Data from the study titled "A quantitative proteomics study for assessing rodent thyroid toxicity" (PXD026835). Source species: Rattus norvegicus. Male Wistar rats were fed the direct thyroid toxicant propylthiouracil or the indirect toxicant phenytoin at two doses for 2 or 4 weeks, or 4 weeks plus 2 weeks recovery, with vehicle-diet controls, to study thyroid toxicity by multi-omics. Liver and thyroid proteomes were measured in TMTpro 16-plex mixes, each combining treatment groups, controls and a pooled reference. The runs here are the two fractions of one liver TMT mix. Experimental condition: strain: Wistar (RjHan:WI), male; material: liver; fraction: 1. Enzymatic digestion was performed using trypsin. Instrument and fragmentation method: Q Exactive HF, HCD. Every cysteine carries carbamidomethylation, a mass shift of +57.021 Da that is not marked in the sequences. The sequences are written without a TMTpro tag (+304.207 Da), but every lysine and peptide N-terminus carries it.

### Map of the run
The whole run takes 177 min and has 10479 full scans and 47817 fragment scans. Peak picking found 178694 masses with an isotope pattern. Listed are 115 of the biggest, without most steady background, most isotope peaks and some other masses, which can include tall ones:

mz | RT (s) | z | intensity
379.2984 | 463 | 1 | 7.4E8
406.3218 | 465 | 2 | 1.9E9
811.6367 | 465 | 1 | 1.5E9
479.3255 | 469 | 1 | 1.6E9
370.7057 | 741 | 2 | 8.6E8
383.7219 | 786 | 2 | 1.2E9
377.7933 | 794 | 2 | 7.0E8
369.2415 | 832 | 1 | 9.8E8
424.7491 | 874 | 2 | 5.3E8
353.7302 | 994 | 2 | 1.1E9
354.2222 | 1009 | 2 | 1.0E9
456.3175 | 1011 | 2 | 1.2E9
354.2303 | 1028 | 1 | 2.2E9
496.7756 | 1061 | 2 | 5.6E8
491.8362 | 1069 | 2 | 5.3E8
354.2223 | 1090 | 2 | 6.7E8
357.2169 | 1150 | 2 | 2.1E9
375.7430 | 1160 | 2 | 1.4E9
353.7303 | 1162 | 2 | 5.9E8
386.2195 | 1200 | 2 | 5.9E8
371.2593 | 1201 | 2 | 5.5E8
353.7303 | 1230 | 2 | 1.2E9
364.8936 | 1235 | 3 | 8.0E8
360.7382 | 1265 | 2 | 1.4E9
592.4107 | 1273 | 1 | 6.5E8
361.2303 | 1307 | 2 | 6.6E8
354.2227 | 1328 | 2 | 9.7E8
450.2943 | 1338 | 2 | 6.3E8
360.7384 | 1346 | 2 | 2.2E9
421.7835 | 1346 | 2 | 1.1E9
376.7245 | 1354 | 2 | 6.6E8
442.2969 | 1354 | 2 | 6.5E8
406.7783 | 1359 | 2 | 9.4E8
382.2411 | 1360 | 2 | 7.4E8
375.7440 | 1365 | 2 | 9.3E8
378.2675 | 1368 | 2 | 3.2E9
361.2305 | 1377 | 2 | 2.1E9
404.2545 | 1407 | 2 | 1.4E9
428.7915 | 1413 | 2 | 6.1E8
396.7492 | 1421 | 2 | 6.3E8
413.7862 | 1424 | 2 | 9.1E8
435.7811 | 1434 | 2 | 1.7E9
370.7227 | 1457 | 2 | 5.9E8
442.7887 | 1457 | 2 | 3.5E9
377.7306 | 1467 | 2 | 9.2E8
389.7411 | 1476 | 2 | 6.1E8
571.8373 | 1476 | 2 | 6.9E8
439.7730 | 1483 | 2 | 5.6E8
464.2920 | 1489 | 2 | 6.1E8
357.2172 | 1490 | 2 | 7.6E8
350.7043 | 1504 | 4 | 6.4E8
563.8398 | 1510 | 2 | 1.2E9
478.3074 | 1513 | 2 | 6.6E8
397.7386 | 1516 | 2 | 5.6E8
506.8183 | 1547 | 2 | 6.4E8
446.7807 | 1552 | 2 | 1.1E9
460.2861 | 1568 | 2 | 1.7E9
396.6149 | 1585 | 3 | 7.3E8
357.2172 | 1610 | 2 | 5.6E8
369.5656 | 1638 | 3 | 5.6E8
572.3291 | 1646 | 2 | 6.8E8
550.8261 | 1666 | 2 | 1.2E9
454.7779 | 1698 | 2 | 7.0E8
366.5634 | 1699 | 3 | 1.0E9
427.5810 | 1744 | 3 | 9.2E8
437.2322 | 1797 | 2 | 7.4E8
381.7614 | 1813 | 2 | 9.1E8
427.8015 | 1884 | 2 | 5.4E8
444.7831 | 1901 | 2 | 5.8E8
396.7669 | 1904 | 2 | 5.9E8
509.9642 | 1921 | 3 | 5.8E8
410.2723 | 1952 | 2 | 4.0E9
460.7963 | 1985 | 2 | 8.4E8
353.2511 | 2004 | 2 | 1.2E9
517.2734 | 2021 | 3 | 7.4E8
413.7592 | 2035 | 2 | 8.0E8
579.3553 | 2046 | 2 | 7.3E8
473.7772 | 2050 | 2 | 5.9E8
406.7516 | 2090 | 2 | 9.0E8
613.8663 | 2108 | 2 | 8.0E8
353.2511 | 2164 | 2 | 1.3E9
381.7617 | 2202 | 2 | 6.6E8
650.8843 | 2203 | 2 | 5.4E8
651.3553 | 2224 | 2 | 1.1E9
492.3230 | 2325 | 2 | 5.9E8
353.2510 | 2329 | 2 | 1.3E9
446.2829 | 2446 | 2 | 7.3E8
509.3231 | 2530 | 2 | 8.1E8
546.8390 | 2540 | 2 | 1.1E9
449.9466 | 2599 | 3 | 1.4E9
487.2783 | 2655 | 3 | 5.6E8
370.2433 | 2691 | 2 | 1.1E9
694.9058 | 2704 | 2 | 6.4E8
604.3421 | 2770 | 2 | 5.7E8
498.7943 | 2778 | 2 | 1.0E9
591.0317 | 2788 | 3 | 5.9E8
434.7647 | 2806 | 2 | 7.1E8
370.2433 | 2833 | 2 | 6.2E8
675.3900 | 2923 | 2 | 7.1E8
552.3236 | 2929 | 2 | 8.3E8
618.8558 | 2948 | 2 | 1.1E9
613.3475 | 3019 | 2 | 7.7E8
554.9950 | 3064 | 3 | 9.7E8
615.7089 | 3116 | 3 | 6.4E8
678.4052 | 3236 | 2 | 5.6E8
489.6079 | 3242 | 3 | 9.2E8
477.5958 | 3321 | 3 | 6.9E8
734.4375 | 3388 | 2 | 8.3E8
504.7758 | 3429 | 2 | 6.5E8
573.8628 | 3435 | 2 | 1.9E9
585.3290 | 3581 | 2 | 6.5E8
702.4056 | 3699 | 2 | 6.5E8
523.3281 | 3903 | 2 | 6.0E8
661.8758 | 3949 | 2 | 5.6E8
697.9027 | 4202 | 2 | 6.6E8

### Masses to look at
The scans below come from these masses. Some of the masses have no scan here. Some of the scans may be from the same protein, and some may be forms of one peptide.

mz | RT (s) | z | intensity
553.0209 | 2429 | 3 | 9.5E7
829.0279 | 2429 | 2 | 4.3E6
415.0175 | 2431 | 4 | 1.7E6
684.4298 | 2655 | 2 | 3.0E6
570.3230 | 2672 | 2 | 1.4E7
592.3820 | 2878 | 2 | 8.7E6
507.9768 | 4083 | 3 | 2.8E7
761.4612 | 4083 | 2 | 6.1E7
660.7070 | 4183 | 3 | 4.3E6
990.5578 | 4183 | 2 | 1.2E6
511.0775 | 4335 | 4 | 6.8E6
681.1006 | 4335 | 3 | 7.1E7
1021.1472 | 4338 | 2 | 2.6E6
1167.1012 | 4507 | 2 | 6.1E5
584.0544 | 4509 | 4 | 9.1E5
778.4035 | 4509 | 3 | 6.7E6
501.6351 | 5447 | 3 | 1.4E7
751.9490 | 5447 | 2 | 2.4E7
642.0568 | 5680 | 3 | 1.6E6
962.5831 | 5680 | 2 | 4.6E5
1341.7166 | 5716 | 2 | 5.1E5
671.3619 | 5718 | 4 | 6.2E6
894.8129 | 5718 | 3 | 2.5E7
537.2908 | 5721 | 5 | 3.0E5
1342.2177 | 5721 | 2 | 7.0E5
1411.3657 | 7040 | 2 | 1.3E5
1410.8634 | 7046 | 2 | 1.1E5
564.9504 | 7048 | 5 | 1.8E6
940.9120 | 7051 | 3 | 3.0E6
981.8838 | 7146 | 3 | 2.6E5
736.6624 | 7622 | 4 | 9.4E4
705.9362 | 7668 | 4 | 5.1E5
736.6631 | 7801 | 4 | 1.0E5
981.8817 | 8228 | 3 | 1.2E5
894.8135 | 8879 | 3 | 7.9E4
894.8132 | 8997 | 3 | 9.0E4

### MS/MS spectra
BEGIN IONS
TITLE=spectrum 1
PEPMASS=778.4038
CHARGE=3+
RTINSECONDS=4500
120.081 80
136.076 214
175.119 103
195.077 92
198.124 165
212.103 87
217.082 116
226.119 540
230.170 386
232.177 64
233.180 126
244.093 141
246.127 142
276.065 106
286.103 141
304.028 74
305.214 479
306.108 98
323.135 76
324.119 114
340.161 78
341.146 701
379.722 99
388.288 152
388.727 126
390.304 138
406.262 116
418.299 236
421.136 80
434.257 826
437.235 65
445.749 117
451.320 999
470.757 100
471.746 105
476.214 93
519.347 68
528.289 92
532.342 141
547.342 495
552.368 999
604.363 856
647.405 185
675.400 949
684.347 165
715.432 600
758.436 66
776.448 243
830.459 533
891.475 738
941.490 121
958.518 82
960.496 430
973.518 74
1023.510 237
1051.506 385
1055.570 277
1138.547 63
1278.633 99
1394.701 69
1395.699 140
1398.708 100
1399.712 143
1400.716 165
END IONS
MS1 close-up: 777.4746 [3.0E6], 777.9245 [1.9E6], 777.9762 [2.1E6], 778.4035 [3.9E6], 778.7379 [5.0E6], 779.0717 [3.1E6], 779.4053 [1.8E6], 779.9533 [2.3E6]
Interpreted peaks: Y immonium = 136.076 | int(PQ-CO) = 198.124 | int(NP) = 212.103 | int(TD) = 217.082 | int(PQ) = 226.119 | int(QD) = 244.093 | int(DC) = 276.065 | cleaved tag = 305.214 | int(NPQ) = 340.161 | int(PQD) = 341.146 | a1 = 406.262 | b1 = 434.257 | y1 = 451.320 | y5-H2O²⁺ = 470.757 | a2 = 519.347 | y6²⁺ = 528.289 | b2 = 547.342 | y2 = 552.368 | b3 = 604.363 | a4 = 647.405 | b4 = 675.400 | y3 = 715.432 | b5-H2O = 758.436 | b5 = 776.448 | y4 = 830.459 | b6 = 891.475 | y5-NH3 = 941.490 | y5 = 958.518 | a7 = 1023.510 | b7 = 1051.506 | y6 = 1055.570 | b9 = 1278.633
Assignment: ELGATDCINPQDYTK
Match probability: 0.99
Source protein: Alcohol dehydrogenase 1 (Adh1, P06757)

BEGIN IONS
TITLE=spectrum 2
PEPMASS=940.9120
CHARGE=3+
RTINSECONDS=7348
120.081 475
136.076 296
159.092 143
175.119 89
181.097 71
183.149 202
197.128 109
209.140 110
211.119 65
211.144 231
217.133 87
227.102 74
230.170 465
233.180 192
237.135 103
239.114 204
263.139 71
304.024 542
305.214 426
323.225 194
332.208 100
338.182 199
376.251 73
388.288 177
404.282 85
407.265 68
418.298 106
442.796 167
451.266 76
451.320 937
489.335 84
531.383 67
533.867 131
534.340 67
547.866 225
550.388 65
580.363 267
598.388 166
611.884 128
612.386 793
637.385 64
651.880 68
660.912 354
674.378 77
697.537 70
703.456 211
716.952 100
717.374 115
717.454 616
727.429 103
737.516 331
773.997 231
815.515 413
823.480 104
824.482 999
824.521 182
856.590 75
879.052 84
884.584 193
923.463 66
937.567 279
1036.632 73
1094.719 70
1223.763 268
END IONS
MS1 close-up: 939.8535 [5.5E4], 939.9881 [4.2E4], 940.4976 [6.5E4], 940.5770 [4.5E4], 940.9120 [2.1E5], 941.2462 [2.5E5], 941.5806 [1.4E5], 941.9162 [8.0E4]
Interpreted peaks: F immonium = 120.081 | int(PL-CO) = 183.149 | int(HV-CO) = 209.140 | int(TH-CO) = 211.119 | int(PL) = 211.144 | int(EP) = 227.102 | int(HV) = 237.135 | int(TH) = 239.114 | cleaved tag = 305.214 | int(THV) = 338.182 | b2²⁺ = 442.796 | int(ITHV) = 451.266 | y1 = 451.320 | b4²⁺ = 547.866 | y2 = 580.363 | b5²⁺ = 612.386 | b6²⁺ = 660.912 | b7²⁺ = 717.454 | y3 = 727.429 | b1 = 737.516 | b8²⁺ = 773.997 | b9-H2O²⁺ = 815.515 | y4 = 824.482 | b9²⁺ = 824.521 | a2 = 856.590 | b2 = 884.584 | y5 = 937.567 | y6 = 1036.632 | b4 = 1094.719 | b5 = 1223.763
Assignment: KFPLEPLITHVLPFEK
Match probability: 0.99
Source protein: Alcohol dehydrogenase 1 (Adh1, P06757)

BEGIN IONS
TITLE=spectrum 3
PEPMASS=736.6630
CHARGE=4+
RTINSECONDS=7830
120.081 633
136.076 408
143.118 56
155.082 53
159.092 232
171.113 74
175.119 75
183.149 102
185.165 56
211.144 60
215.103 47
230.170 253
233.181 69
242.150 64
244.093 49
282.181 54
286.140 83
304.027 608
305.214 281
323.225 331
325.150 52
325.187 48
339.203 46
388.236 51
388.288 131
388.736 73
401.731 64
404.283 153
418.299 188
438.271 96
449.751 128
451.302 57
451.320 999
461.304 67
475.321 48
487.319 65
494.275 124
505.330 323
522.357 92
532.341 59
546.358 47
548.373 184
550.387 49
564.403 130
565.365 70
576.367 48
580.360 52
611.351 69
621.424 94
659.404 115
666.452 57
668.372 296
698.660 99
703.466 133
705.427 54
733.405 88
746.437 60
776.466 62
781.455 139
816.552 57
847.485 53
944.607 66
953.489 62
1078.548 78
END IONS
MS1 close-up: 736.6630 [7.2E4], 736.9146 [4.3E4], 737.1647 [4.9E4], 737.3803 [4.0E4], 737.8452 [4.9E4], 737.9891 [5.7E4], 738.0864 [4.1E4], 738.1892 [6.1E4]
Interpreted peaks: F immonium = 120.081 | cleaved tag = 305.214 | b1 = 404.283 | y1 = 451.320 | b2-H2O = 487.319 | b2 = 505.330 | y2 = 611.351 | b4 = 659.404 | y3 = 668.372 | b5 = 746.437 | y4 = 781.455 | b6 = 847.485 | b8 = 1078.548
Assignment: VTPGSTCAVFGLGGVGLSVVIGCK
Match probability: 0.90
Source protein: Alcohol dehydrogenase 1 (Adh1, P06757)

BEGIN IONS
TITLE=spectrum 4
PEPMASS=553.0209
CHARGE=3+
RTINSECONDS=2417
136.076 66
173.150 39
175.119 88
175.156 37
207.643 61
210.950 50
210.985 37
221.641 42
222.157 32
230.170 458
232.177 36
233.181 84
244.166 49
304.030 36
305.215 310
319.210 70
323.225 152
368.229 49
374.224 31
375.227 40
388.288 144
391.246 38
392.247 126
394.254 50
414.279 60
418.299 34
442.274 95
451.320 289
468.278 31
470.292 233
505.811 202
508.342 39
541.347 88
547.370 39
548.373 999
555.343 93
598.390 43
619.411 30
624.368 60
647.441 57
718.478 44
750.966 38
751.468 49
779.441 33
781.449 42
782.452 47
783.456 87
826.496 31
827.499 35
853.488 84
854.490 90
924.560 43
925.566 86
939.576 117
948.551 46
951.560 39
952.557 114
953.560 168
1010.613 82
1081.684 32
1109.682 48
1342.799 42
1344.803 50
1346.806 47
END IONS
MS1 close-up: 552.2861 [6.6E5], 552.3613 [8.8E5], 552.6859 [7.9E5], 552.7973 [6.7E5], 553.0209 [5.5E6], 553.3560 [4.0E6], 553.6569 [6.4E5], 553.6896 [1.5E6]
Interpreted peaks: cleaved tag = 305.215 | b1 = 392.247 | y1 = 451.320 | b3²⁺ = 470.292 | b4²⁺ = 505.811 | y2 = 548.373 | b5²⁺ = 555.343 | y3 = 647.441 | y4 = 718.478 | b3 = 939.576 | b4 = 1010.613 | a5 = 1081.684 | b5 = 1109.682
Assignment: SKDAVPK
Match probability: 0.99
Source protein: Alcohol dehydrogenase 1 (Adh1, P06757)

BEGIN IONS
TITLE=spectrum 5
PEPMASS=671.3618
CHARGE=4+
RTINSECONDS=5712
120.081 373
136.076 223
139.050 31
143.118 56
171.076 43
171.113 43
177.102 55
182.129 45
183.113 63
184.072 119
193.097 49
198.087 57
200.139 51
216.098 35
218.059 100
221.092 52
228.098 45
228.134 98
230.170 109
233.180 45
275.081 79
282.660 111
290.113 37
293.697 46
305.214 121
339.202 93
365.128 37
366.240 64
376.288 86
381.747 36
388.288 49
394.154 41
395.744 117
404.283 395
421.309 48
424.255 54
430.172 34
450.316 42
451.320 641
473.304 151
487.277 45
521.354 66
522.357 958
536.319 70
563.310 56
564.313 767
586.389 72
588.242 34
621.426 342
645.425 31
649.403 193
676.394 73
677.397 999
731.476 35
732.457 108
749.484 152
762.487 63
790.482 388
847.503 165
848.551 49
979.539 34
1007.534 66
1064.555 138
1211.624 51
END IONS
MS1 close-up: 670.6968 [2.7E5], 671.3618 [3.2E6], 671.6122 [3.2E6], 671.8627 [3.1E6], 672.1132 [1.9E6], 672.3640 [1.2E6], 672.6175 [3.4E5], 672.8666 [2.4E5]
Interpreted peaks: F immonium = 120.081 | Y immonium = 136.076 | int(IG-CO) = 143.118 | int(IG) = 171.113 | int(GY-CO) = 193.097 | int(GSA-H2O) = 198.087 | int(VQ-CO) = 200.139 | int(GSA) = 216.098 | int(GC) = 218.059 | int(GY) = 221.092 | int(VQ) = 228.134 | int(GCG) = 275.081 | cleaved tag = 305.214 | int(CGF) = 365.128 | a1 = 376.288 | b1 = 404.283 | y1 = 451.320 | y2 = 522.357 | a2 = 536.319 | b2 = 564.313 | y3 = 621.426 | a3 = 649.403 | b3 = 677.397 | y4-H2O = 731.476 | y4-NH3 = 732.457 | y4 = 749.484 | a4 = 762.487 | b4 = 790.482 | b5 = 847.503 | y5 = 848.551 | a6 = 979.539 | b6 = 1007.534 | b7 = 1064.555 | b8 = 1211.624
Assignment: VCLIGCGFSTGYGSAVQVAK
Match probability: 0.99
Source protein: Alcohol dehydrogenase 1 (Adh1, P06757)

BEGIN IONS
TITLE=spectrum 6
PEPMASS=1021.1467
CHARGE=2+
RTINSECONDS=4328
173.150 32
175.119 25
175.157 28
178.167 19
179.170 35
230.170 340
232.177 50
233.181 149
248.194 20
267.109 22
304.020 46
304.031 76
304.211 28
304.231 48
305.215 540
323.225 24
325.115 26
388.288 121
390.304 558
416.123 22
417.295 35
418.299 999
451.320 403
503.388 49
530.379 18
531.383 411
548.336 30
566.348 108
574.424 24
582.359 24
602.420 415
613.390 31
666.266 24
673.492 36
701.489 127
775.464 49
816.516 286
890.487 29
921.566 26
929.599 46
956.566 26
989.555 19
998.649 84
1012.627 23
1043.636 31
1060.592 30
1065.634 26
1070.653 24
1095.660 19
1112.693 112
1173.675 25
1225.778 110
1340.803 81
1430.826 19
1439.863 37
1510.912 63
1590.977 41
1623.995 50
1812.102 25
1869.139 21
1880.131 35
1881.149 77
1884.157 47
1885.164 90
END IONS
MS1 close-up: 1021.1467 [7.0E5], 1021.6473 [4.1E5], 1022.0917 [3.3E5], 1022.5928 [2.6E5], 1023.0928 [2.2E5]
Interpreted peaks: cleaved tag = 305.215 | a1 = 390.304 | b1 = 418.299 | y1 = 451.320 | a2 = 503.388 | b2 = 531.383 | y2-H2O = 548.336 | y2 = 566.348 | a3 = 574.424 | b3 = 602.420 | y5²⁺ = 613.390 | a4 = 673.492 | b4 = 701.489 | int(DINK) = 775.464 | b5 = 816.516 | b6 = 929.599 | y3 = 998.649 | prec-NH3²⁺ = 1012.627 | b7 = 1043.636 | y4-NH3 = 1095.660 | y4 = 1112.693 | y5 = 1225.778 | y6 = 1340.803 | y7 = 1439.863 | y8 = 1510.912 | b9 = 1590.977 | y9 = 1623.995
Assignment: IIAVDINKDK
Match probability: 0.99
Source protein: Alcohol dehydrogenase 1 (Adh1, P06757)

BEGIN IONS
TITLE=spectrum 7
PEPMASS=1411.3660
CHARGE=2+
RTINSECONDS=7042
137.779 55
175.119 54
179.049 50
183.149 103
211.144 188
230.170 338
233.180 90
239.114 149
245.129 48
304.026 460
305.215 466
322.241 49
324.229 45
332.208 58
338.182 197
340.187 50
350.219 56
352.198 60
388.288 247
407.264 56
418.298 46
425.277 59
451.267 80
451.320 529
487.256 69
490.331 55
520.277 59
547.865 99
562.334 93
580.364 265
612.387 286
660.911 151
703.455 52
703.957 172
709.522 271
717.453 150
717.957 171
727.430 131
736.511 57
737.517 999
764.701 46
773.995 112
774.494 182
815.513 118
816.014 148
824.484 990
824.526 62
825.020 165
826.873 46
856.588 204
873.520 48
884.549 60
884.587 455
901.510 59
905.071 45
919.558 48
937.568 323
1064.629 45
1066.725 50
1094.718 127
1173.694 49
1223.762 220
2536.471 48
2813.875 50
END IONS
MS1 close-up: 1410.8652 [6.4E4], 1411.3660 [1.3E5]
Interpreted peaks: int(PL-CO) = 183.149 | int(PL) = 211.144 | int(TH) = 239.114 | int(FP) = 245.129 | cleaved tag = 305.215 | int(PLI) = 324.229 | int(THV) = 338.182 | int(PLE) = 340.187 | int(HVL) = 350.219 | int(ITH) = 352.198 | int(PLIT) = 425.277 | int(ITHV) = 451.267 | y1 = 451.320 | int(FPLE) = 487.256 | int(PLITH) = 562.334 | y2 = 580.364 | a1 = 709.522 | y3 = 727.430 | b1 = 737.517 | b8²⁺ = 773.995 | b8²⁺ M+1 = 774.494 | b9-H2O²⁺ = 815.513 | b9-NH3²⁺ = 816.014 | y4 = 824.484 | b9²⁺ = 824.526 | b9²⁺ M+1 = 825.020 | a2 = 856.588 | b2 = 884.587 | y5-H2O = 919.558 | y5 = 937.568 | a4 = 1066.725 | b4 = 1094.718 | y7 = 1173.694 | b5 = 1223.762
Assignment: KFPLEPLITHVLPFEK picked at isotope +1
Match probability: 0.99
Source protein: Alcohol dehydrogenase 1 (Adh1, P06757)

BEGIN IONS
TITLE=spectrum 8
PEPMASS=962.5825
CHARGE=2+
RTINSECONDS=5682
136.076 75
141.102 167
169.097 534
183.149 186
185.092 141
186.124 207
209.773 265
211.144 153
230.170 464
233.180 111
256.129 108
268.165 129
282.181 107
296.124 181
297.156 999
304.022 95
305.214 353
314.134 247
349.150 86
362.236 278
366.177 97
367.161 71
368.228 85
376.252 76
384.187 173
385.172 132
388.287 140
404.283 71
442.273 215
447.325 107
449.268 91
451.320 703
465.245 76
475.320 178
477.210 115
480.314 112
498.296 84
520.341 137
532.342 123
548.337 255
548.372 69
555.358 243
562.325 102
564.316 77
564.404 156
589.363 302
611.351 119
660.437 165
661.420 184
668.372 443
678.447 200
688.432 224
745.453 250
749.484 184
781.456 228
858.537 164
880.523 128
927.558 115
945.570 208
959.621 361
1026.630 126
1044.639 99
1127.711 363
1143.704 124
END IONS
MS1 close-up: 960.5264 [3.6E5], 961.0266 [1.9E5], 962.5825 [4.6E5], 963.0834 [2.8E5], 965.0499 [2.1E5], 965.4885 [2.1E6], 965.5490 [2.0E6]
Against scan 3, the neutral mass is about 1019.47 Da lighter. Recurring here: that scan's y1, y2, y3 and y4.
Interpreted peaks: cleaved tag = 305.214 | b1 = 362.236 | a2 = 447.325 | y1 = 451.320 | b2 = 475.320 | b3 = 532.342 | b4 = 589.363 | y2 = 611.351 | a5 = 660.437 | y3 = 668.372 | b5 = 688.432 | b6 = 745.453 | y4 = 781.456 | b7 = 858.537 | y5 = 880.523 | b8-H2O = 927.558 | b8 = 945.570 | b9-H2O = 1026.630 | b9 = 1044.639 | b10 = 1143.704
Assignment: GLGGVGLSVVIGCK
Match probability: 0.99
Source protein: Alcohol dehydrogenase 1 (Adh1, P06757)

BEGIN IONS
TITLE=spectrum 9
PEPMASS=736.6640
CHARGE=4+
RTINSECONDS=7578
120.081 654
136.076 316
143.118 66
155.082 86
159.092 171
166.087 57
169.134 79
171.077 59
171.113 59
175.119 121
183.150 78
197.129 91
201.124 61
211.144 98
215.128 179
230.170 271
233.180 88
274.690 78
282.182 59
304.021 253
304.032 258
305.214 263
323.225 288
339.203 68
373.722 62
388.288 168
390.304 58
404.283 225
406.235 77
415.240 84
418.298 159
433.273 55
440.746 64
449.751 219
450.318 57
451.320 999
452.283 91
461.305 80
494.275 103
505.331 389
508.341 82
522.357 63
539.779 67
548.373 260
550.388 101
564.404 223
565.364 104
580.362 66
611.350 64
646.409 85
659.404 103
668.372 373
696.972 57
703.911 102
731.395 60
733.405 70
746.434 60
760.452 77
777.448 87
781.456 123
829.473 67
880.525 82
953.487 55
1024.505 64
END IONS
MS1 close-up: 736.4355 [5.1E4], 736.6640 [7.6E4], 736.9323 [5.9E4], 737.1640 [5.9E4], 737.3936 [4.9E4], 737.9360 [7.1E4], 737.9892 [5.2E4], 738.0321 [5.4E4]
Same precursor as scan 3, but 4 min earlier. Recurring here: scan 3's b1, b2, b4, b5, y1, y2, y3 and y4.
Interpreted peaks: F immonium = 120.081 | cleaved tag = 305.214 | b1 = 404.283 | y1 = 451.320 | b2 = 505.331 | y2 = 611.350 | b4 = 659.404 | y3 = 668.372 | b5 = 746.434 | y4 = 781.456 | b6-H2O = 829.473 | y5 = 880.525
Assignment: VTPGSTCAVFGLGGVGLSVVIGCK
Match probability: 0.90
Source protein: Alcohol dehydrogenase 1 (Adh1, P06757)

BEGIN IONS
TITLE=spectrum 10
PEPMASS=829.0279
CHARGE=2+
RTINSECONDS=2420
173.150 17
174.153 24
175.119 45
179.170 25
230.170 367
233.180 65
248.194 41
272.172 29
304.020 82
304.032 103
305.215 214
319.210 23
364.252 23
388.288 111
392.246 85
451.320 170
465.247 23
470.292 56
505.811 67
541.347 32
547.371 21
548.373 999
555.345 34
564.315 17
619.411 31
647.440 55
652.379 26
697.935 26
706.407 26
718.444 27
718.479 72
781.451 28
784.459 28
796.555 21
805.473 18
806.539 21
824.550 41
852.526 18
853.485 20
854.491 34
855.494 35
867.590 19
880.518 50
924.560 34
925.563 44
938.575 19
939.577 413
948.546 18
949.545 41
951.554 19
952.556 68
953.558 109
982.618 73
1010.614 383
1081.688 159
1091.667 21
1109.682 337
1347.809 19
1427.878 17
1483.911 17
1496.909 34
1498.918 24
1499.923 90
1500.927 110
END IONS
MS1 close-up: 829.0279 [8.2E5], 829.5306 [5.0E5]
Same neutral mass as scan 4, in a different charge state and at about the same time. The peaks in common include scan 4's b4, b4²⁺, b5, b5²⁺, y1, y2, y3 and y4.
Interpreted peaks: cleaved tag = 305.215 | a1 = 364.252 | b1 = 392.246 | y1 = 451.320 | b4²⁺ = 505.811 | y2 = 548.373 | b5²⁺ = 555.345 | y3 = 647.440 | int(KDAV) = 718.444 | y4 = 718.479 | a2 = 796.555 | b2-H2O = 806.539 | b2 = 824.550 | b3 = 939.577 | a4 = 982.618 | b4 = 1010.614 | a5 = 1081.688 | b5-H2O = 1091.667 | b5 = 1109.682
Assignment: SKDAVPK
Match probability: 0.99
Source protein: Alcohol dehydrogenase 1 (Adh1, P06757)

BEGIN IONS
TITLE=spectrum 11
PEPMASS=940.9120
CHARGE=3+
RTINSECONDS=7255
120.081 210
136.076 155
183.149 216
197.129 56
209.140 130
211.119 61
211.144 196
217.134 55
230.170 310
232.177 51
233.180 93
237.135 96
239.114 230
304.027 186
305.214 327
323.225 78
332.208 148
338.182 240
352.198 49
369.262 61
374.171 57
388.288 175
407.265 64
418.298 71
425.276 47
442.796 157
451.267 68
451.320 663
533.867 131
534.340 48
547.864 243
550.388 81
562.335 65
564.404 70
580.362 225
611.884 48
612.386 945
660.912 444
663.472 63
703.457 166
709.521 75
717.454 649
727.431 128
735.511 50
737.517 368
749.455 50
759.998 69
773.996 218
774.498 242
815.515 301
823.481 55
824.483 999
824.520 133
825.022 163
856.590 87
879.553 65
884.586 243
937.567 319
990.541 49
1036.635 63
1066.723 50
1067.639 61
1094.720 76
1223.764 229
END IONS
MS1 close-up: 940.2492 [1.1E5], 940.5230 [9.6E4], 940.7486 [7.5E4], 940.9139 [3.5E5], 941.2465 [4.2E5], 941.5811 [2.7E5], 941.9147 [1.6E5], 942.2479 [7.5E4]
The same precursor as scan 2, but 2 min earlier. The peaks in common include scan 2's b8²⁺, b9²⁺, y1, y2, y3, y4, y5 and y6.
Interpreted peaks: F immonium = 120.081 | int(PL-CO) = 183.149 | int(HV-CO) = 209.140 | int(TH-CO) = 211.119 | int(PL) = 211.144 | int(HV) = 237.135 | int(TH) = 239.114 | cleaved tag = 305.214 | int(THV) = 338.182 | int(ITH) = 352.198 | b1²⁺ = 369.262 | int(PFE) = 374.171 | int(PLIT) = 425.276 | b2²⁺ = 442.796 | int(ITHV) = 451.267 | y1 = 451.320 | b4²⁺ = 547.864 | int(PLITH) = 562.335 | y2 = 580.362 | b5²⁺ = 612.386 | b6²⁺ = 660.912 | a1 = 709.521 | b7²⁺ = 717.454 | y3 = 727.431 | b1 = 737.517 | b8²⁺ = 773.996 | b8²⁺ M+1 = 774.498 | b9-H2O²⁺ = 815.515 | y4 = 824.483 | b9²⁺ = 824.520 | b9²⁺ M+1 = 825.022 | a2 = 856.590 | b2 = 884.586 | y5 = 937.567 | y6 = 1036.635 | a4 = 1066.723 | b4 = 1094.720 | b5 = 1223.764
Assignment: KFPLEPLITHVLPFEK
Match probability: 0.99
Source protein: Alcohol dehydrogenase 1 (Adh1, P06757)

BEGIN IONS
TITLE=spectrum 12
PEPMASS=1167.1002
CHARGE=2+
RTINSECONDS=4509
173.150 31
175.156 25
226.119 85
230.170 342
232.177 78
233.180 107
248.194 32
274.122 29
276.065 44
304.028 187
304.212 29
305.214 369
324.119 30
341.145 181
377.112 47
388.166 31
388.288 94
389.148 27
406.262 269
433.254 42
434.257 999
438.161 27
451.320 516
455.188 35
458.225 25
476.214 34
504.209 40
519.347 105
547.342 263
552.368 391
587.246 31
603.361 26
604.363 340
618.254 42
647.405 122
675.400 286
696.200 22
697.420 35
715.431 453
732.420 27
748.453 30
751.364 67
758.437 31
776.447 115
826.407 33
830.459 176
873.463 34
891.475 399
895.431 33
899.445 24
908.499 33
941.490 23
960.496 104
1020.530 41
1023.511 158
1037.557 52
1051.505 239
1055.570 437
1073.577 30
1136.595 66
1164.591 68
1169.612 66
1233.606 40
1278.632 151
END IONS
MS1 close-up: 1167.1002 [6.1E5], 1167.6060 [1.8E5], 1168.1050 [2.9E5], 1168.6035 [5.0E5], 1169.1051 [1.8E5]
Same neutral mass as scan 1, in a different charge state and at about the same time. The peaks in common include that scan's b6, b7, b9, y1, y2, y3, y4 and y6.
Interpreted peaks: int(PQ) = 226.119 | int(CI) = 274.122 | int(DC) = 276.065 | cleaved tag = 305.214 | int(PQD) = 341.145 | int(TDC) = 377.112 | int(CIN) = 388.166 | int(DCI) = 389.148 | a1 = 406.262 | b1 = 434.257 | y1 = 451.320 | int(NPQD) = 455.188 | int(PQDY) = 504.209 | a2 = 519.347 | b2 = 547.342 | y2 = 552.368 | b3 = 604.363 | a4 = 647.405 | b4 = 675.400 | y3-H2O = 697.420 | y3 = 715.431 | a5 = 748.453 | b5-H2O = 758.437 | b5 = 776.447 | y4 = 830.459 | b6-H2O = 873.463 | b6 = 891.475 | y5-NH3 = 941.490 | a7 = 1023.511 | y6-H2O = 1037.557 | b7 = 1051.505 | y6 = 1055.570 | a8 = 1136.595 | b8 = 1164.591 | y7 = 1169.612 | b9 = 1278.632
Assignment: ELGATDCINPQDYTK
Match probability: 0.99
Source protein: Alcohol dehydrogenase 1 (Adh1, P06757)

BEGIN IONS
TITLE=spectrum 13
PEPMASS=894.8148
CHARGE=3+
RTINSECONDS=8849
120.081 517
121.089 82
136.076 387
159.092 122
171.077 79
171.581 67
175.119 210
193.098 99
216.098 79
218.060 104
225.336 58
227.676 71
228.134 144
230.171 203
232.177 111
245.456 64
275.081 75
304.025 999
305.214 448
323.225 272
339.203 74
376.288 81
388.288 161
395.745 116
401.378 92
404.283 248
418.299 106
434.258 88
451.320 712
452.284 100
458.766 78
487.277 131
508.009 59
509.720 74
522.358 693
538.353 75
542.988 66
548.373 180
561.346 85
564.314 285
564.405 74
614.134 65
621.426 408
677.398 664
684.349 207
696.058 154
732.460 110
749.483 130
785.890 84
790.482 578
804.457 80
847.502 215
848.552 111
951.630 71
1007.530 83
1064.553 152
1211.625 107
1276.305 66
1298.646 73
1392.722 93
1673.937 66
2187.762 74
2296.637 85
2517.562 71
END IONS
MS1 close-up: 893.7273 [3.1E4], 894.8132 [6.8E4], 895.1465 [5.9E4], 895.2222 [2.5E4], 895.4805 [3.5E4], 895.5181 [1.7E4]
Same neutral mass as scan 5, at another charge, but 52 min later. Recurring here: scan 5's b6, b7, b8, y1, y2, y3, y4 and y5.
Interpreted peaks: F immonium = 120.081 | Y immonium = 136.076 | int(GSA) = 216.098 | int(GC) = 218.060 | int(VQ) = 228.134 | int(GCG) = 275.081 | cleaved tag = 305.214 | a1 = 376.288 | b1 = 404.283 | y1 = 451.320 | y2 = 522.358 | b2 = 564.314 | y3 = 621.426 | b3 = 677.398 | y4-NH3 = 732.460 | y4 = 749.483 | b4 = 790.482 | b5 = 847.502 | y5 = 848.552 | b6 = 1007.530 | b7 = 1064.553 | b8 = 1211.625 | b9 = 1298.646
Assignment: VCLIGCGFSTGYGSAVQVAK
Match probability: 0.99
Source protein: Alcohol dehydrogenase 1 (Adh1, P06757)

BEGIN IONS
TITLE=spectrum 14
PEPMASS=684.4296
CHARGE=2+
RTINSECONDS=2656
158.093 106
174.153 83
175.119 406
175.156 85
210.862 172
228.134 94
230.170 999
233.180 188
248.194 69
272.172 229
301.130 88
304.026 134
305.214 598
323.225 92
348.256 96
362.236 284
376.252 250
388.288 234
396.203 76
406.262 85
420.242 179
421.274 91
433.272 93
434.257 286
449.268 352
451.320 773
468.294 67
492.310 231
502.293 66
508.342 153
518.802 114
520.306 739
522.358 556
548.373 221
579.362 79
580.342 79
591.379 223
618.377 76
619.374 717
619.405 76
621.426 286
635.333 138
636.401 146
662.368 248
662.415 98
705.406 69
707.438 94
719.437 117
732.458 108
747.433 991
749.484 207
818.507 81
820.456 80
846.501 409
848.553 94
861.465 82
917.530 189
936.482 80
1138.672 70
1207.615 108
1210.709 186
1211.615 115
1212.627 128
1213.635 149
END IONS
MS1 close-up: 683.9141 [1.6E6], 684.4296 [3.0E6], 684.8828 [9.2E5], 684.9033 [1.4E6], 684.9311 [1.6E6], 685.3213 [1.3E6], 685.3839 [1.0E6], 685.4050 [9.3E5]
Against scan 5, this peptide measures about 1314.57 Da lighter. Recurring here: scan 5's y1, y2, y3, y4 and y5.
Interpreted peaks: int(VQ) = 228.134 | cleaved tag = 305.214 | b1 = 362.236 | a2 = 421.274 | b2 = 449.268 | y1 = 451.320 | a3 = 492.310 | b3-H2O = 502.293 | b3 = 520.306 | y2 = 522.358 | a4 = 591.379 | b4 = 619.374 | y3 = 621.426 | a5 = 719.437 | y4-NH3 = 732.458 | b5 = 747.433 | y4 = 749.484 | a6 = 818.507 | b6 = 846.501 | y5 = 848.553 | b7 = 917.530
Assignment: GSAVQVAK
Match probability: 0.99
Source protein: Alcohol dehydrogenase 1 (Adh1, P06757)

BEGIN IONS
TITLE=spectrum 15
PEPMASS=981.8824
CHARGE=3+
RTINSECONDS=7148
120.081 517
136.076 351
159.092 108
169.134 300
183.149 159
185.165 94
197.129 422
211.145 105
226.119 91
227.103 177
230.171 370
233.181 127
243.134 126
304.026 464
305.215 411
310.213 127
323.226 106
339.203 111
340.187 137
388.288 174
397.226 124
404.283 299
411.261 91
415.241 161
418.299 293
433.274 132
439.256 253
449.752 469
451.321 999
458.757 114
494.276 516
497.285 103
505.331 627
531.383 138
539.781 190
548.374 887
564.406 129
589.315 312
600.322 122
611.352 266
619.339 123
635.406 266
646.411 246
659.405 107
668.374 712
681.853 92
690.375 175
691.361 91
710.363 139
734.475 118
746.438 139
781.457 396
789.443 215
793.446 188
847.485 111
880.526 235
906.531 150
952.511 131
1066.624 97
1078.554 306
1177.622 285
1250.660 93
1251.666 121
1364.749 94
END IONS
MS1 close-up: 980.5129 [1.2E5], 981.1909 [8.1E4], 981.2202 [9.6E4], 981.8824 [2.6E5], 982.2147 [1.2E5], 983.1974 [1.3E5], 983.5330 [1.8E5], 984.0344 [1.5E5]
Same neutral mass as scan 9, in a different charge state, but 7 min earlier. Recurring here: scan 9's b2, b4, b5, y1, y2, y3, y4 and y5.
Interpreted peaks: F immonium = 120.081 | cleaved tag = 305.215 | b1 = 404.283 | y1 = 451.321 | b2 = 505.331 | y2 = 611.352 | b4 = 659.405 | y3 = 668.374 | b5 = 746.438 | y4 = 781.457 | b6 = 847.485 | y5 = 880.526 | y7 = 1066.624 | b8 = 1078.554 | b9 = 1177.622
Assignment: VTPGSTCAVFGLGGVGLSVVIGCK
Match probability: 0.99
Source protein: Alcohol dehydrogenase 1 (Adh1, P06757)
Probably mixed in: LIDM[+15.9949]LSEAGLPVIEATSFVSPK, charge 3, m/z 981.22; its peaks: b2 = 531.383 | y2 = 548.374 | y3 = 635.406 | b3 = 646.411 | y4 = 734.475 | b4 = 793.446 | b5 = 906.531 | b9 = 1250.660

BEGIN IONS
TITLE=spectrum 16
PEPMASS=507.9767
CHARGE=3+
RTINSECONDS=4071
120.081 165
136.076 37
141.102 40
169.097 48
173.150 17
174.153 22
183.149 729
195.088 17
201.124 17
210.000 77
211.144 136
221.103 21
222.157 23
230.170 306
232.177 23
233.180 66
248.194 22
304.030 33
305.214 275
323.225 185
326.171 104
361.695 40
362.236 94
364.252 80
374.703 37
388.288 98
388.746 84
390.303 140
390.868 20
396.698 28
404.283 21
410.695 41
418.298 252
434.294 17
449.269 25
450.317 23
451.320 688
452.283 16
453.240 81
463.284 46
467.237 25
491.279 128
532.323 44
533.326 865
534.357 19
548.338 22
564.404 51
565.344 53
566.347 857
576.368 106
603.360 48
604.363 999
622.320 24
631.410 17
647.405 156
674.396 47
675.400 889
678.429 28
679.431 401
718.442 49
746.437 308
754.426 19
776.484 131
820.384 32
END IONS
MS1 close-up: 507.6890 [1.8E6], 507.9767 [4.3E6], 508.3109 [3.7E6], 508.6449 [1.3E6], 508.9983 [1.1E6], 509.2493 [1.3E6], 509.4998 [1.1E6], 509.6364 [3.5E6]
Interpreted peaks: int(AP-CO) = 141.102 | int(AP) = 169.097 | int(PL-CO) = 183.149 | int(PL) = 211.144 | cleaved tag = 305.214 | int(PLD) = 326.171 | y4²⁺ = 388.746 | a1 = 390.303 | b1 = 418.298 | y1-NH3 = 434.294 | y1 = 451.320 | b2 = 533.326 | y2-H2O = 548.338 | y2 = 566.347 | a3 = 576.368 | b3 = 604.363 | a4 = 647.405 | b4 = 675.400 | y3 = 679.431 | a5 = 718.442 | b5 = 746.437 | y4 = 776.484
Assignment: IDAAAPLDK
Match probability: 0.99
Source protein: Alcohol dehydrogenase 1 (Adh1, P06757)

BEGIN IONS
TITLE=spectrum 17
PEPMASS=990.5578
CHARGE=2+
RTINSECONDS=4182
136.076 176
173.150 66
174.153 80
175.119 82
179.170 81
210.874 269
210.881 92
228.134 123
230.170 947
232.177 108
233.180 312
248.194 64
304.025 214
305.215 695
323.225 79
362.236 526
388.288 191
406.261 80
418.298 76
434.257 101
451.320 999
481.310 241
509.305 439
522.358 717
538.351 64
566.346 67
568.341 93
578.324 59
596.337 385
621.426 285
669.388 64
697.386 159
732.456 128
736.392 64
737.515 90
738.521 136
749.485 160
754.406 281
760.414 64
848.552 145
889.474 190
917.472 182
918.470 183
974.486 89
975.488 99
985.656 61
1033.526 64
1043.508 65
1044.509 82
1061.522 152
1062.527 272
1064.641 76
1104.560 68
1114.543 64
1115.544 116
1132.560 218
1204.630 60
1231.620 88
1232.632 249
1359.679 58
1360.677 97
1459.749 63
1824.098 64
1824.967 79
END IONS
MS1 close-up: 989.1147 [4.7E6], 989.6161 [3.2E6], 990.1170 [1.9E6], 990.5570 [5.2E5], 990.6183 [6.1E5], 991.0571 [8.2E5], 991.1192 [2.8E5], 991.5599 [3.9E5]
Against scan 14, this peptide measures about 612.26 Da heavier. Recurring here: scan 14's b1, y1, y2, y3, y4 and y5. Shifted by that mass: that scan's b2 to 1061.522 (b8 here), b3 to 1132.560 (b9 here), b4 to 1231.620 (b10 here), b5 to 1359.679 (b11 here).
Interpreted peaks: Y immonium = 136.076 | int(VQ) = 228.134 | cleaved tag = 305.215 | b1 = 362.236 | y1 = 451.320 | a2 = 481.310 | b2 = 509.305 | y2 = 522.358 | a3 = 568.341 | b3-H2O = 578.324 | b3 = 596.337 | y3 = 621.426 | a4 = 669.388 | b4 = 697.386 | y4-NH3 = 732.456 | b5-H2O = 736.392 | y4 = 749.485 | b5 = 754.406 | y5 = 848.552 | a6 = 889.474 | b6 = 917.472 | b6 M+1 = 918.470 | b7 = 974.486 | b7 M+1 = 975.488 | a8 = 1033.526 | b8-H2O = 1043.508 | b8-H2O M+1 = 1044.509 | b8 = 1061.522 | a9 = 1104.560 | b9-H2O = 1114.543 | b9 = 1132.560 | b10 = 1231.620 | b11 = 1359.679
Assignment: GFSTGYGSAVQVAK
Match probability: 0.99
Source protein: Alcohol dehydrogenase 1 (Adh1, P06757)

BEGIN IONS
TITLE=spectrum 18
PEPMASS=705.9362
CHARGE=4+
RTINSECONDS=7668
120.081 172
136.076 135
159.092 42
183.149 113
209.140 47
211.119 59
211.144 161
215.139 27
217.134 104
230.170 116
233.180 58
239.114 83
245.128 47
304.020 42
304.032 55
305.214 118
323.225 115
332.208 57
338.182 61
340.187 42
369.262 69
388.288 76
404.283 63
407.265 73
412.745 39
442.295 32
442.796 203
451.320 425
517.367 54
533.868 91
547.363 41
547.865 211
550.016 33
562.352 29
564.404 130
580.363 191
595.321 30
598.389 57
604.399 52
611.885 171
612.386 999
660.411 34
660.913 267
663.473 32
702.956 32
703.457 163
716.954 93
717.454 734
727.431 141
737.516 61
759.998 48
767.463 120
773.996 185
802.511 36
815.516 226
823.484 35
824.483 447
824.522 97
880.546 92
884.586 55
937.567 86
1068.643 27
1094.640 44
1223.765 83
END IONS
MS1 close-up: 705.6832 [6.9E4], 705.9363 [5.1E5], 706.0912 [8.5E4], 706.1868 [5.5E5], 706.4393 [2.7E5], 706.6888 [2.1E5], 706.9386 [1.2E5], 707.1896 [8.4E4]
Same neutral mass as scan 2, at another charge, but 5 min later. The peaks in common include that scan's b7²⁺, b8²⁺, b9²⁺, y1, y2, y3, y4 and y5.
Interpreted peaks: F immonium = 120.081 | int(PL-CO) = 183.149 | int(TH-CO) = 211.119 | int(PL) = 211.144 | int(IT) = 215.139 | int(FP-CO) = 217.134 | int(TH) = 239.114 | int(FP) = 245.128 | cleaved tag = 305.214 | int(THV) = 338.182 | int(PLE) = 340.187 | b1²⁺ = 369.262 | y4²⁺ = 412.745 | b2²⁺ = 442.796 | y1 = 451.320 | b4²⁺ = 547.865 | y2-H2O = 562.352 | y2 = 580.363 | b5²⁺ = 612.386 | b6²⁺ = 660.913 | b7²⁺ = 717.454 | y3 = 727.431 | b1 = 737.516 | b8²⁺ = 773.996 | b9-H2O²⁺ = 815.516 | y4 = 824.483 | b9²⁺ = 824.522 | b2 = 884.586 | y5 = 937.567 | b5 = 1223.765
Assignment: KFPLEPLITHVLPFEK
Match probability: 0.99
Source protein: Alcohol dehydrogenase 1 (Adh1, P06757)

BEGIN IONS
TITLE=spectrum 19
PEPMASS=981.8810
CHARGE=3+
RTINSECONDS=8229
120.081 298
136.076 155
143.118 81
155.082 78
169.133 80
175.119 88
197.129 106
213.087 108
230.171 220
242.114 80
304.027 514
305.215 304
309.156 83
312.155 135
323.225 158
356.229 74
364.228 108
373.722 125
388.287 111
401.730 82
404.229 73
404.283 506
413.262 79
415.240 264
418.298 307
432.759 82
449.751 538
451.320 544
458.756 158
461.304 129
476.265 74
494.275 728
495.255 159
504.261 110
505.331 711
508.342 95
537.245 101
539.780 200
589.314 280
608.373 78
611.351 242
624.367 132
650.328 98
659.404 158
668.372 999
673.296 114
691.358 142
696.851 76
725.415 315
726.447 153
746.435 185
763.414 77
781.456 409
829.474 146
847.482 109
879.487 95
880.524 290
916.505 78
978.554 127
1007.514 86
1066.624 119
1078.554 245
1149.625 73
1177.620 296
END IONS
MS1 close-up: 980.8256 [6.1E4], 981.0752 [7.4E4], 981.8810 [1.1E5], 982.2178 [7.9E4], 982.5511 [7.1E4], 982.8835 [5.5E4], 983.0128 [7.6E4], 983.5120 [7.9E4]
The same neutral mass as scan 3, in a different charge state, but 7 min later. The peaks in common include that scan's b4, b5, b6, b8, y1, y2, y3 and y4.
Interpreted peaks: F immonium = 120.081 | int(PG) = 155.082 | int(PGS) = 242.114 | cleaved tag = 305.215 | b1 = 404.283 | y1 = 451.320 | b2 = 505.331 | y2 = 611.351 | b4 = 659.404 | y3 = 668.372 | b5 = 746.435 | y4 = 781.456 | b6-H2O = 829.474 | b6 = 847.482 | y5 = 880.524 | b7 = 1007.514 | y7 = 1066.624 | b8 = 1078.554 | a9 = 1149.625 | b9 = 1177.620
Assignment: VTPGSTCAVFGLGGVGLSVVIGCK
Match probability: 0.99
Source protein: Alcohol dehydrogenase 1 (Adh1, P06757)

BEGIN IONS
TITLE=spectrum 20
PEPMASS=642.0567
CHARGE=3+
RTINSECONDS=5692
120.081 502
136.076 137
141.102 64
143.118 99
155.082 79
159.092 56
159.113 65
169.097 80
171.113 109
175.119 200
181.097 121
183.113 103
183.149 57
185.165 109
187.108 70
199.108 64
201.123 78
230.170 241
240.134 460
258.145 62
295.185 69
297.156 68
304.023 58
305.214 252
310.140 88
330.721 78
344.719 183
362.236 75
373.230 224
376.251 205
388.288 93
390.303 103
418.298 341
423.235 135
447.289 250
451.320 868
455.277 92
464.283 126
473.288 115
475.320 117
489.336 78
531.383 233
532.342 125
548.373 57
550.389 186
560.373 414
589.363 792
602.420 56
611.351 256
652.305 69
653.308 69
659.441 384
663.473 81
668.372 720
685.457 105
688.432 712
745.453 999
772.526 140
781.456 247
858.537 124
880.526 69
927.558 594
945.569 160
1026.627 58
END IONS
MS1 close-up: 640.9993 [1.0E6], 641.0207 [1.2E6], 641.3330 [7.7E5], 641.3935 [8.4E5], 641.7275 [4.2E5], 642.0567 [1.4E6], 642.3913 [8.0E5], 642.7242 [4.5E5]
The same neutral mass as scan 8, in a different charge state and at about the same time. Shared peaks include that scan's b6, b7, b8, y1, y2, y3, y4 and y5.
Interpreted peaks: int(LG-CO) = 143.118 | int(SV-CO) = 159.113 | int(SV-H2O) = 169.097 | int(LG) = 171.113 | int(LS-H2O) = 183.113 | int(SV) = 187.108 | int(LS) = 201.123 | int(GLS-H2O) = 240.134 | int(GLS) = 258.145 | cleaved tag = 305.214 | b1 = 362.236 | y1 = 451.320 | b2 = 475.320 | b3 = 532.342 | b4 = 589.363 | y2 = 611.351 | y3 = 668.372 | b5 = 688.432 | b6 = 745.453 | y4 = 781.456 | b7 = 858.537 | y5 = 880.526 | b8-H2O = 927.558 | b8 = 945.569 | b9-H2O = 1026.627
Assignment: GLGGVGLSVVIGCK
Match probability: 0.99
Source protein: Alcohol dehydrogenase 1 (Adh1, P06757)

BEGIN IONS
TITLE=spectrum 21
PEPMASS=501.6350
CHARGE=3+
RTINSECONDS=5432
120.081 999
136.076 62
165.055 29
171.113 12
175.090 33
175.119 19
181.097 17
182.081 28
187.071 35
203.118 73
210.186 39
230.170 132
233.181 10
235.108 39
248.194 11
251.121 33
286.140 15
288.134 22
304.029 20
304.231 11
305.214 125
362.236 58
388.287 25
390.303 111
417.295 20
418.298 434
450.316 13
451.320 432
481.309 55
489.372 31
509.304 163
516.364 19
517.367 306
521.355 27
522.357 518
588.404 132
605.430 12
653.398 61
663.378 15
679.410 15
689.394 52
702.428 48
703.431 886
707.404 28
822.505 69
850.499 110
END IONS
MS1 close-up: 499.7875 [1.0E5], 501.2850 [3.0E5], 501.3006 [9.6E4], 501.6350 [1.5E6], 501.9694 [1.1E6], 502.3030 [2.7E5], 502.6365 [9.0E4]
Interpreted peaks: F immonium = 120.081 | int(VA) = 171.113 | int(AD) = 187.071 | int(VAD) = 286.140 | cleaved tag = 305.214 | a1 = 390.303 | b1 = 418.298 | y1 = 451.320 | a2 = 489.372 | b2 = 517.367 | y2 = 522.357 | b3 = 588.404 | y3 = 653.398 | b4 = 703.431 | a5 = 822.505 | b5 = 850.499
Assignment: LVADFMAK
Match probability: 0.99
Source protein: Alcohol dehydrogenase 1 (Adh1, P06757)

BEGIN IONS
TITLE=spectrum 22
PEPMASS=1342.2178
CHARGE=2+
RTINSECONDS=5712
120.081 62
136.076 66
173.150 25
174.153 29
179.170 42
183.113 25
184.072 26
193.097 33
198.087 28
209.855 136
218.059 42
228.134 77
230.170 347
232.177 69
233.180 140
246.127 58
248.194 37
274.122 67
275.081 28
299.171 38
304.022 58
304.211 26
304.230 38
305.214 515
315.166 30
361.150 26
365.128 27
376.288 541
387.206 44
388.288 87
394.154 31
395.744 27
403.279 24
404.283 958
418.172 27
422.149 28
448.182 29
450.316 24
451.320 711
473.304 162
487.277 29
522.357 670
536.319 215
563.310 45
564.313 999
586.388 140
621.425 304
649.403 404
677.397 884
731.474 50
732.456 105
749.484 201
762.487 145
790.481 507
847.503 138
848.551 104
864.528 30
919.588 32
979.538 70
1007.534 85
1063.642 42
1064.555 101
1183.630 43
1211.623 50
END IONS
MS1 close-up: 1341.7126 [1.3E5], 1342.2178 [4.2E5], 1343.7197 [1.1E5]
Interpreted peaks: F immonium = 120.081 | Y immonium = 136.076 | int(GC) = 218.059 | int(VQ) = 228.134 | int(CL-CO) = 246.127 | int(CL) = 274.122 | int(GCG) = 275.081 | int(AVQ) = 299.171 | cleaved tag = 305.214 | int(GSAV) = 315.166 | int(CGF) = 365.128 | a1 = 376.288 | int(CLI) = 387.206 | b1 = 404.283 | int(GCGF) = 422.149 | y1 = 451.320 | y2 = 522.357 | a2 = 536.319 | b2 = 564.313 | y3 = 621.425 | a3 = 649.403 | b3 = 677.397 | y4-H2O = 731.474 | y4-NH3 = 732.456 | y4 = 749.484 | a4 = 762.487 | b4 = 790.481 | b5 = 847.503 | y5 = 848.551 | y6 = 919.588 | a6 = 979.538 | b6 = 1007.534 | y8 = 1063.642 | b7 = 1064.555 | a8 = 1183.630 | b8 = 1211.623
Assignment: VCLIGCGFSTGYGSAVQVAK picked at isotope +1
Match probability: 0.99
Source protein: Alcohol dehydrogenase 1 (Adh1, P06757)

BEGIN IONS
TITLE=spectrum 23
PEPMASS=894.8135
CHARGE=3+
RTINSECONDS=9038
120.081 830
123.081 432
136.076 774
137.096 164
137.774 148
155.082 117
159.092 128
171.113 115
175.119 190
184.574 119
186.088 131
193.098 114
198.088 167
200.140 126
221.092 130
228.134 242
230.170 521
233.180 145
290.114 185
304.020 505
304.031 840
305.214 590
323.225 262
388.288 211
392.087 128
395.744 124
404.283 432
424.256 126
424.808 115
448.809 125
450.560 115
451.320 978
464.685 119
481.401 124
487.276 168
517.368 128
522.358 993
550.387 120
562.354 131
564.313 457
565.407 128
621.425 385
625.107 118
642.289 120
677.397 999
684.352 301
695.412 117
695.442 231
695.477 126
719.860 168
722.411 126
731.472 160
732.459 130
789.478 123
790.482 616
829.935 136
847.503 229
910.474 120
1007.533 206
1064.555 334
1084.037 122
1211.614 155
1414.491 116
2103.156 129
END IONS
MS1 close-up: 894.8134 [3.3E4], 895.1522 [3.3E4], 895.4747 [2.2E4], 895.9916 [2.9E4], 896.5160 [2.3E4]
Same neutral mass as scan 5, at another charge, but 55 min later. Recurring here: scan 5's b4, b5, b6, b7, b8, y1, y2 and y3.
Interpreted peaks: F immonium = 120.081 | Y immonium = 136.076 | int(IG) = 171.113 | int(GY-CO) = 193.098 | int(VQ-CO) = 200.140 | int(GY) = 221.092 | int(VQ) = 228.134 | cleaved tag = 305.214 | b1 = 404.283 | y1 = 451.320 | y2 = 522.358 | b2 = 564.313 | y3 = 621.425 | b3 = 677.397 | y4-H2O = 731.472 | y4-NH3 = 732.459 | b4 = 790.482 | y14-NH3²⁺ = 829.935 | b5 = 847.503 | b6 = 1007.533 | b7 = 1064.555 | b8 = 1211.614
Assignment: VCLIGCGFSTGYGSAVQVAK
Match probability: 0.99
Source protein: Alcohol dehydrogenase 1 (Adh1, P06757)

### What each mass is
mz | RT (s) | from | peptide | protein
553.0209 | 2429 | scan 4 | SKDAVPK | Adh1
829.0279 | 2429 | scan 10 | SKDAVPK | Adh1
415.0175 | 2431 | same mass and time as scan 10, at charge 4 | SKDAVPK | Adh1
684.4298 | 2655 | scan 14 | GSAVQVAK | Adh1
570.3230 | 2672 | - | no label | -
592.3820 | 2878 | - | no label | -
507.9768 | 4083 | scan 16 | IDAAAPLDK | Adh1
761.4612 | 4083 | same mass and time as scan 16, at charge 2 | IDAAAPLDK | Adh1
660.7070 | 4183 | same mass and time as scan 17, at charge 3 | GFSTGYGSAVQVAK | Adh1
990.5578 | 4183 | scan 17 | GFSTGYGSAVQVAK | Adh1
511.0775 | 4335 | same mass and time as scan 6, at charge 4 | IIAVDINKDK | Adh1
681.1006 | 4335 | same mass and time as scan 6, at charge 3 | IIAVDINKDK | Adh1
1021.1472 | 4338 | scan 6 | IIAVDINKDK | Adh1
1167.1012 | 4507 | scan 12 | ELGATDCINPQDYTK | Adh1
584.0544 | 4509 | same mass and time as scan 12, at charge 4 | ELGATDCINPQDYTK | Adh1
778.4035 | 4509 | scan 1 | ELGATDCINPQDYTK | Adh1
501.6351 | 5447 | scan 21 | LVADFMAK | Adh1
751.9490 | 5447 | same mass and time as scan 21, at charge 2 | LVADFMAK | Adh1
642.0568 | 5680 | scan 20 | GLGGVGLSVVIGCK | Adh1
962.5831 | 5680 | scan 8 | GLGGVGLSVVIGCK | Adh1
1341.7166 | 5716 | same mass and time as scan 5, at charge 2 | VCLIGCGFSTGYGSAVQVAK | Adh1
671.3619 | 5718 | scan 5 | VCLIGCGFSTGYGSAVQVAK | Adh1
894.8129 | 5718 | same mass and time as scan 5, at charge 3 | VCLIGCGFSTGYGSAVQVAK | Adh1
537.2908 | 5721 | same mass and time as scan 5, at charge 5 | VCLIGCGFSTGYGSAVQVAK | Adh1
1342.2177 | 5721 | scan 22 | VCLIGCGFSTGYGSAVQVAK picked at isotope +1 | Adh1
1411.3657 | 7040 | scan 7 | KFPLEPLITHVLPFEK picked at isotope +1 | Adh1
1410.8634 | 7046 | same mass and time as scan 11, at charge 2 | KFPLEPLITHVLPFEK | Adh1
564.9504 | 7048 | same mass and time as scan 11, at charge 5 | KFPLEPLITHVLPFEK | Adh1
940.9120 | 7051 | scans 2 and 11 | KFPLEPLITHVLPFEK | Adh1
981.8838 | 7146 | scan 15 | VTPGSTCAVFGLGGVGLSVVIGCK | Adh1
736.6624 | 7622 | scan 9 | VTPGSTCAVFGLGGVGLSVVIGCK | Adh1
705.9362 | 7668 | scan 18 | KFPLEPLITHVLPFEK | Adh1
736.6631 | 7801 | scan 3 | VTPGSTCAVFGLGGVGLSVVIGCK | Adh1
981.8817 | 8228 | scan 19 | VTPGSTCAVFGLGGVGLSVVIGCK | Adh1
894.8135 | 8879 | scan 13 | VCLIGCGFSTGYGSAVQVAK | Adh1
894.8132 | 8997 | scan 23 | VCLIGCGFSTGYGSAVQVAK | Adh1

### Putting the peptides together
- Scans 1, 2, 3, 4, 5, 6, 7, 8, 9, 10, 11, 12, 13, 14, 15, 16, 17, 18, 19, 20, 21, 22 and 23: 11 peptides of Alcohol dehydrogenase 1 (Adh1, P06757). These scans cover residues 162-214, 221-230, 236-250 and 326-356 of its 376 residues.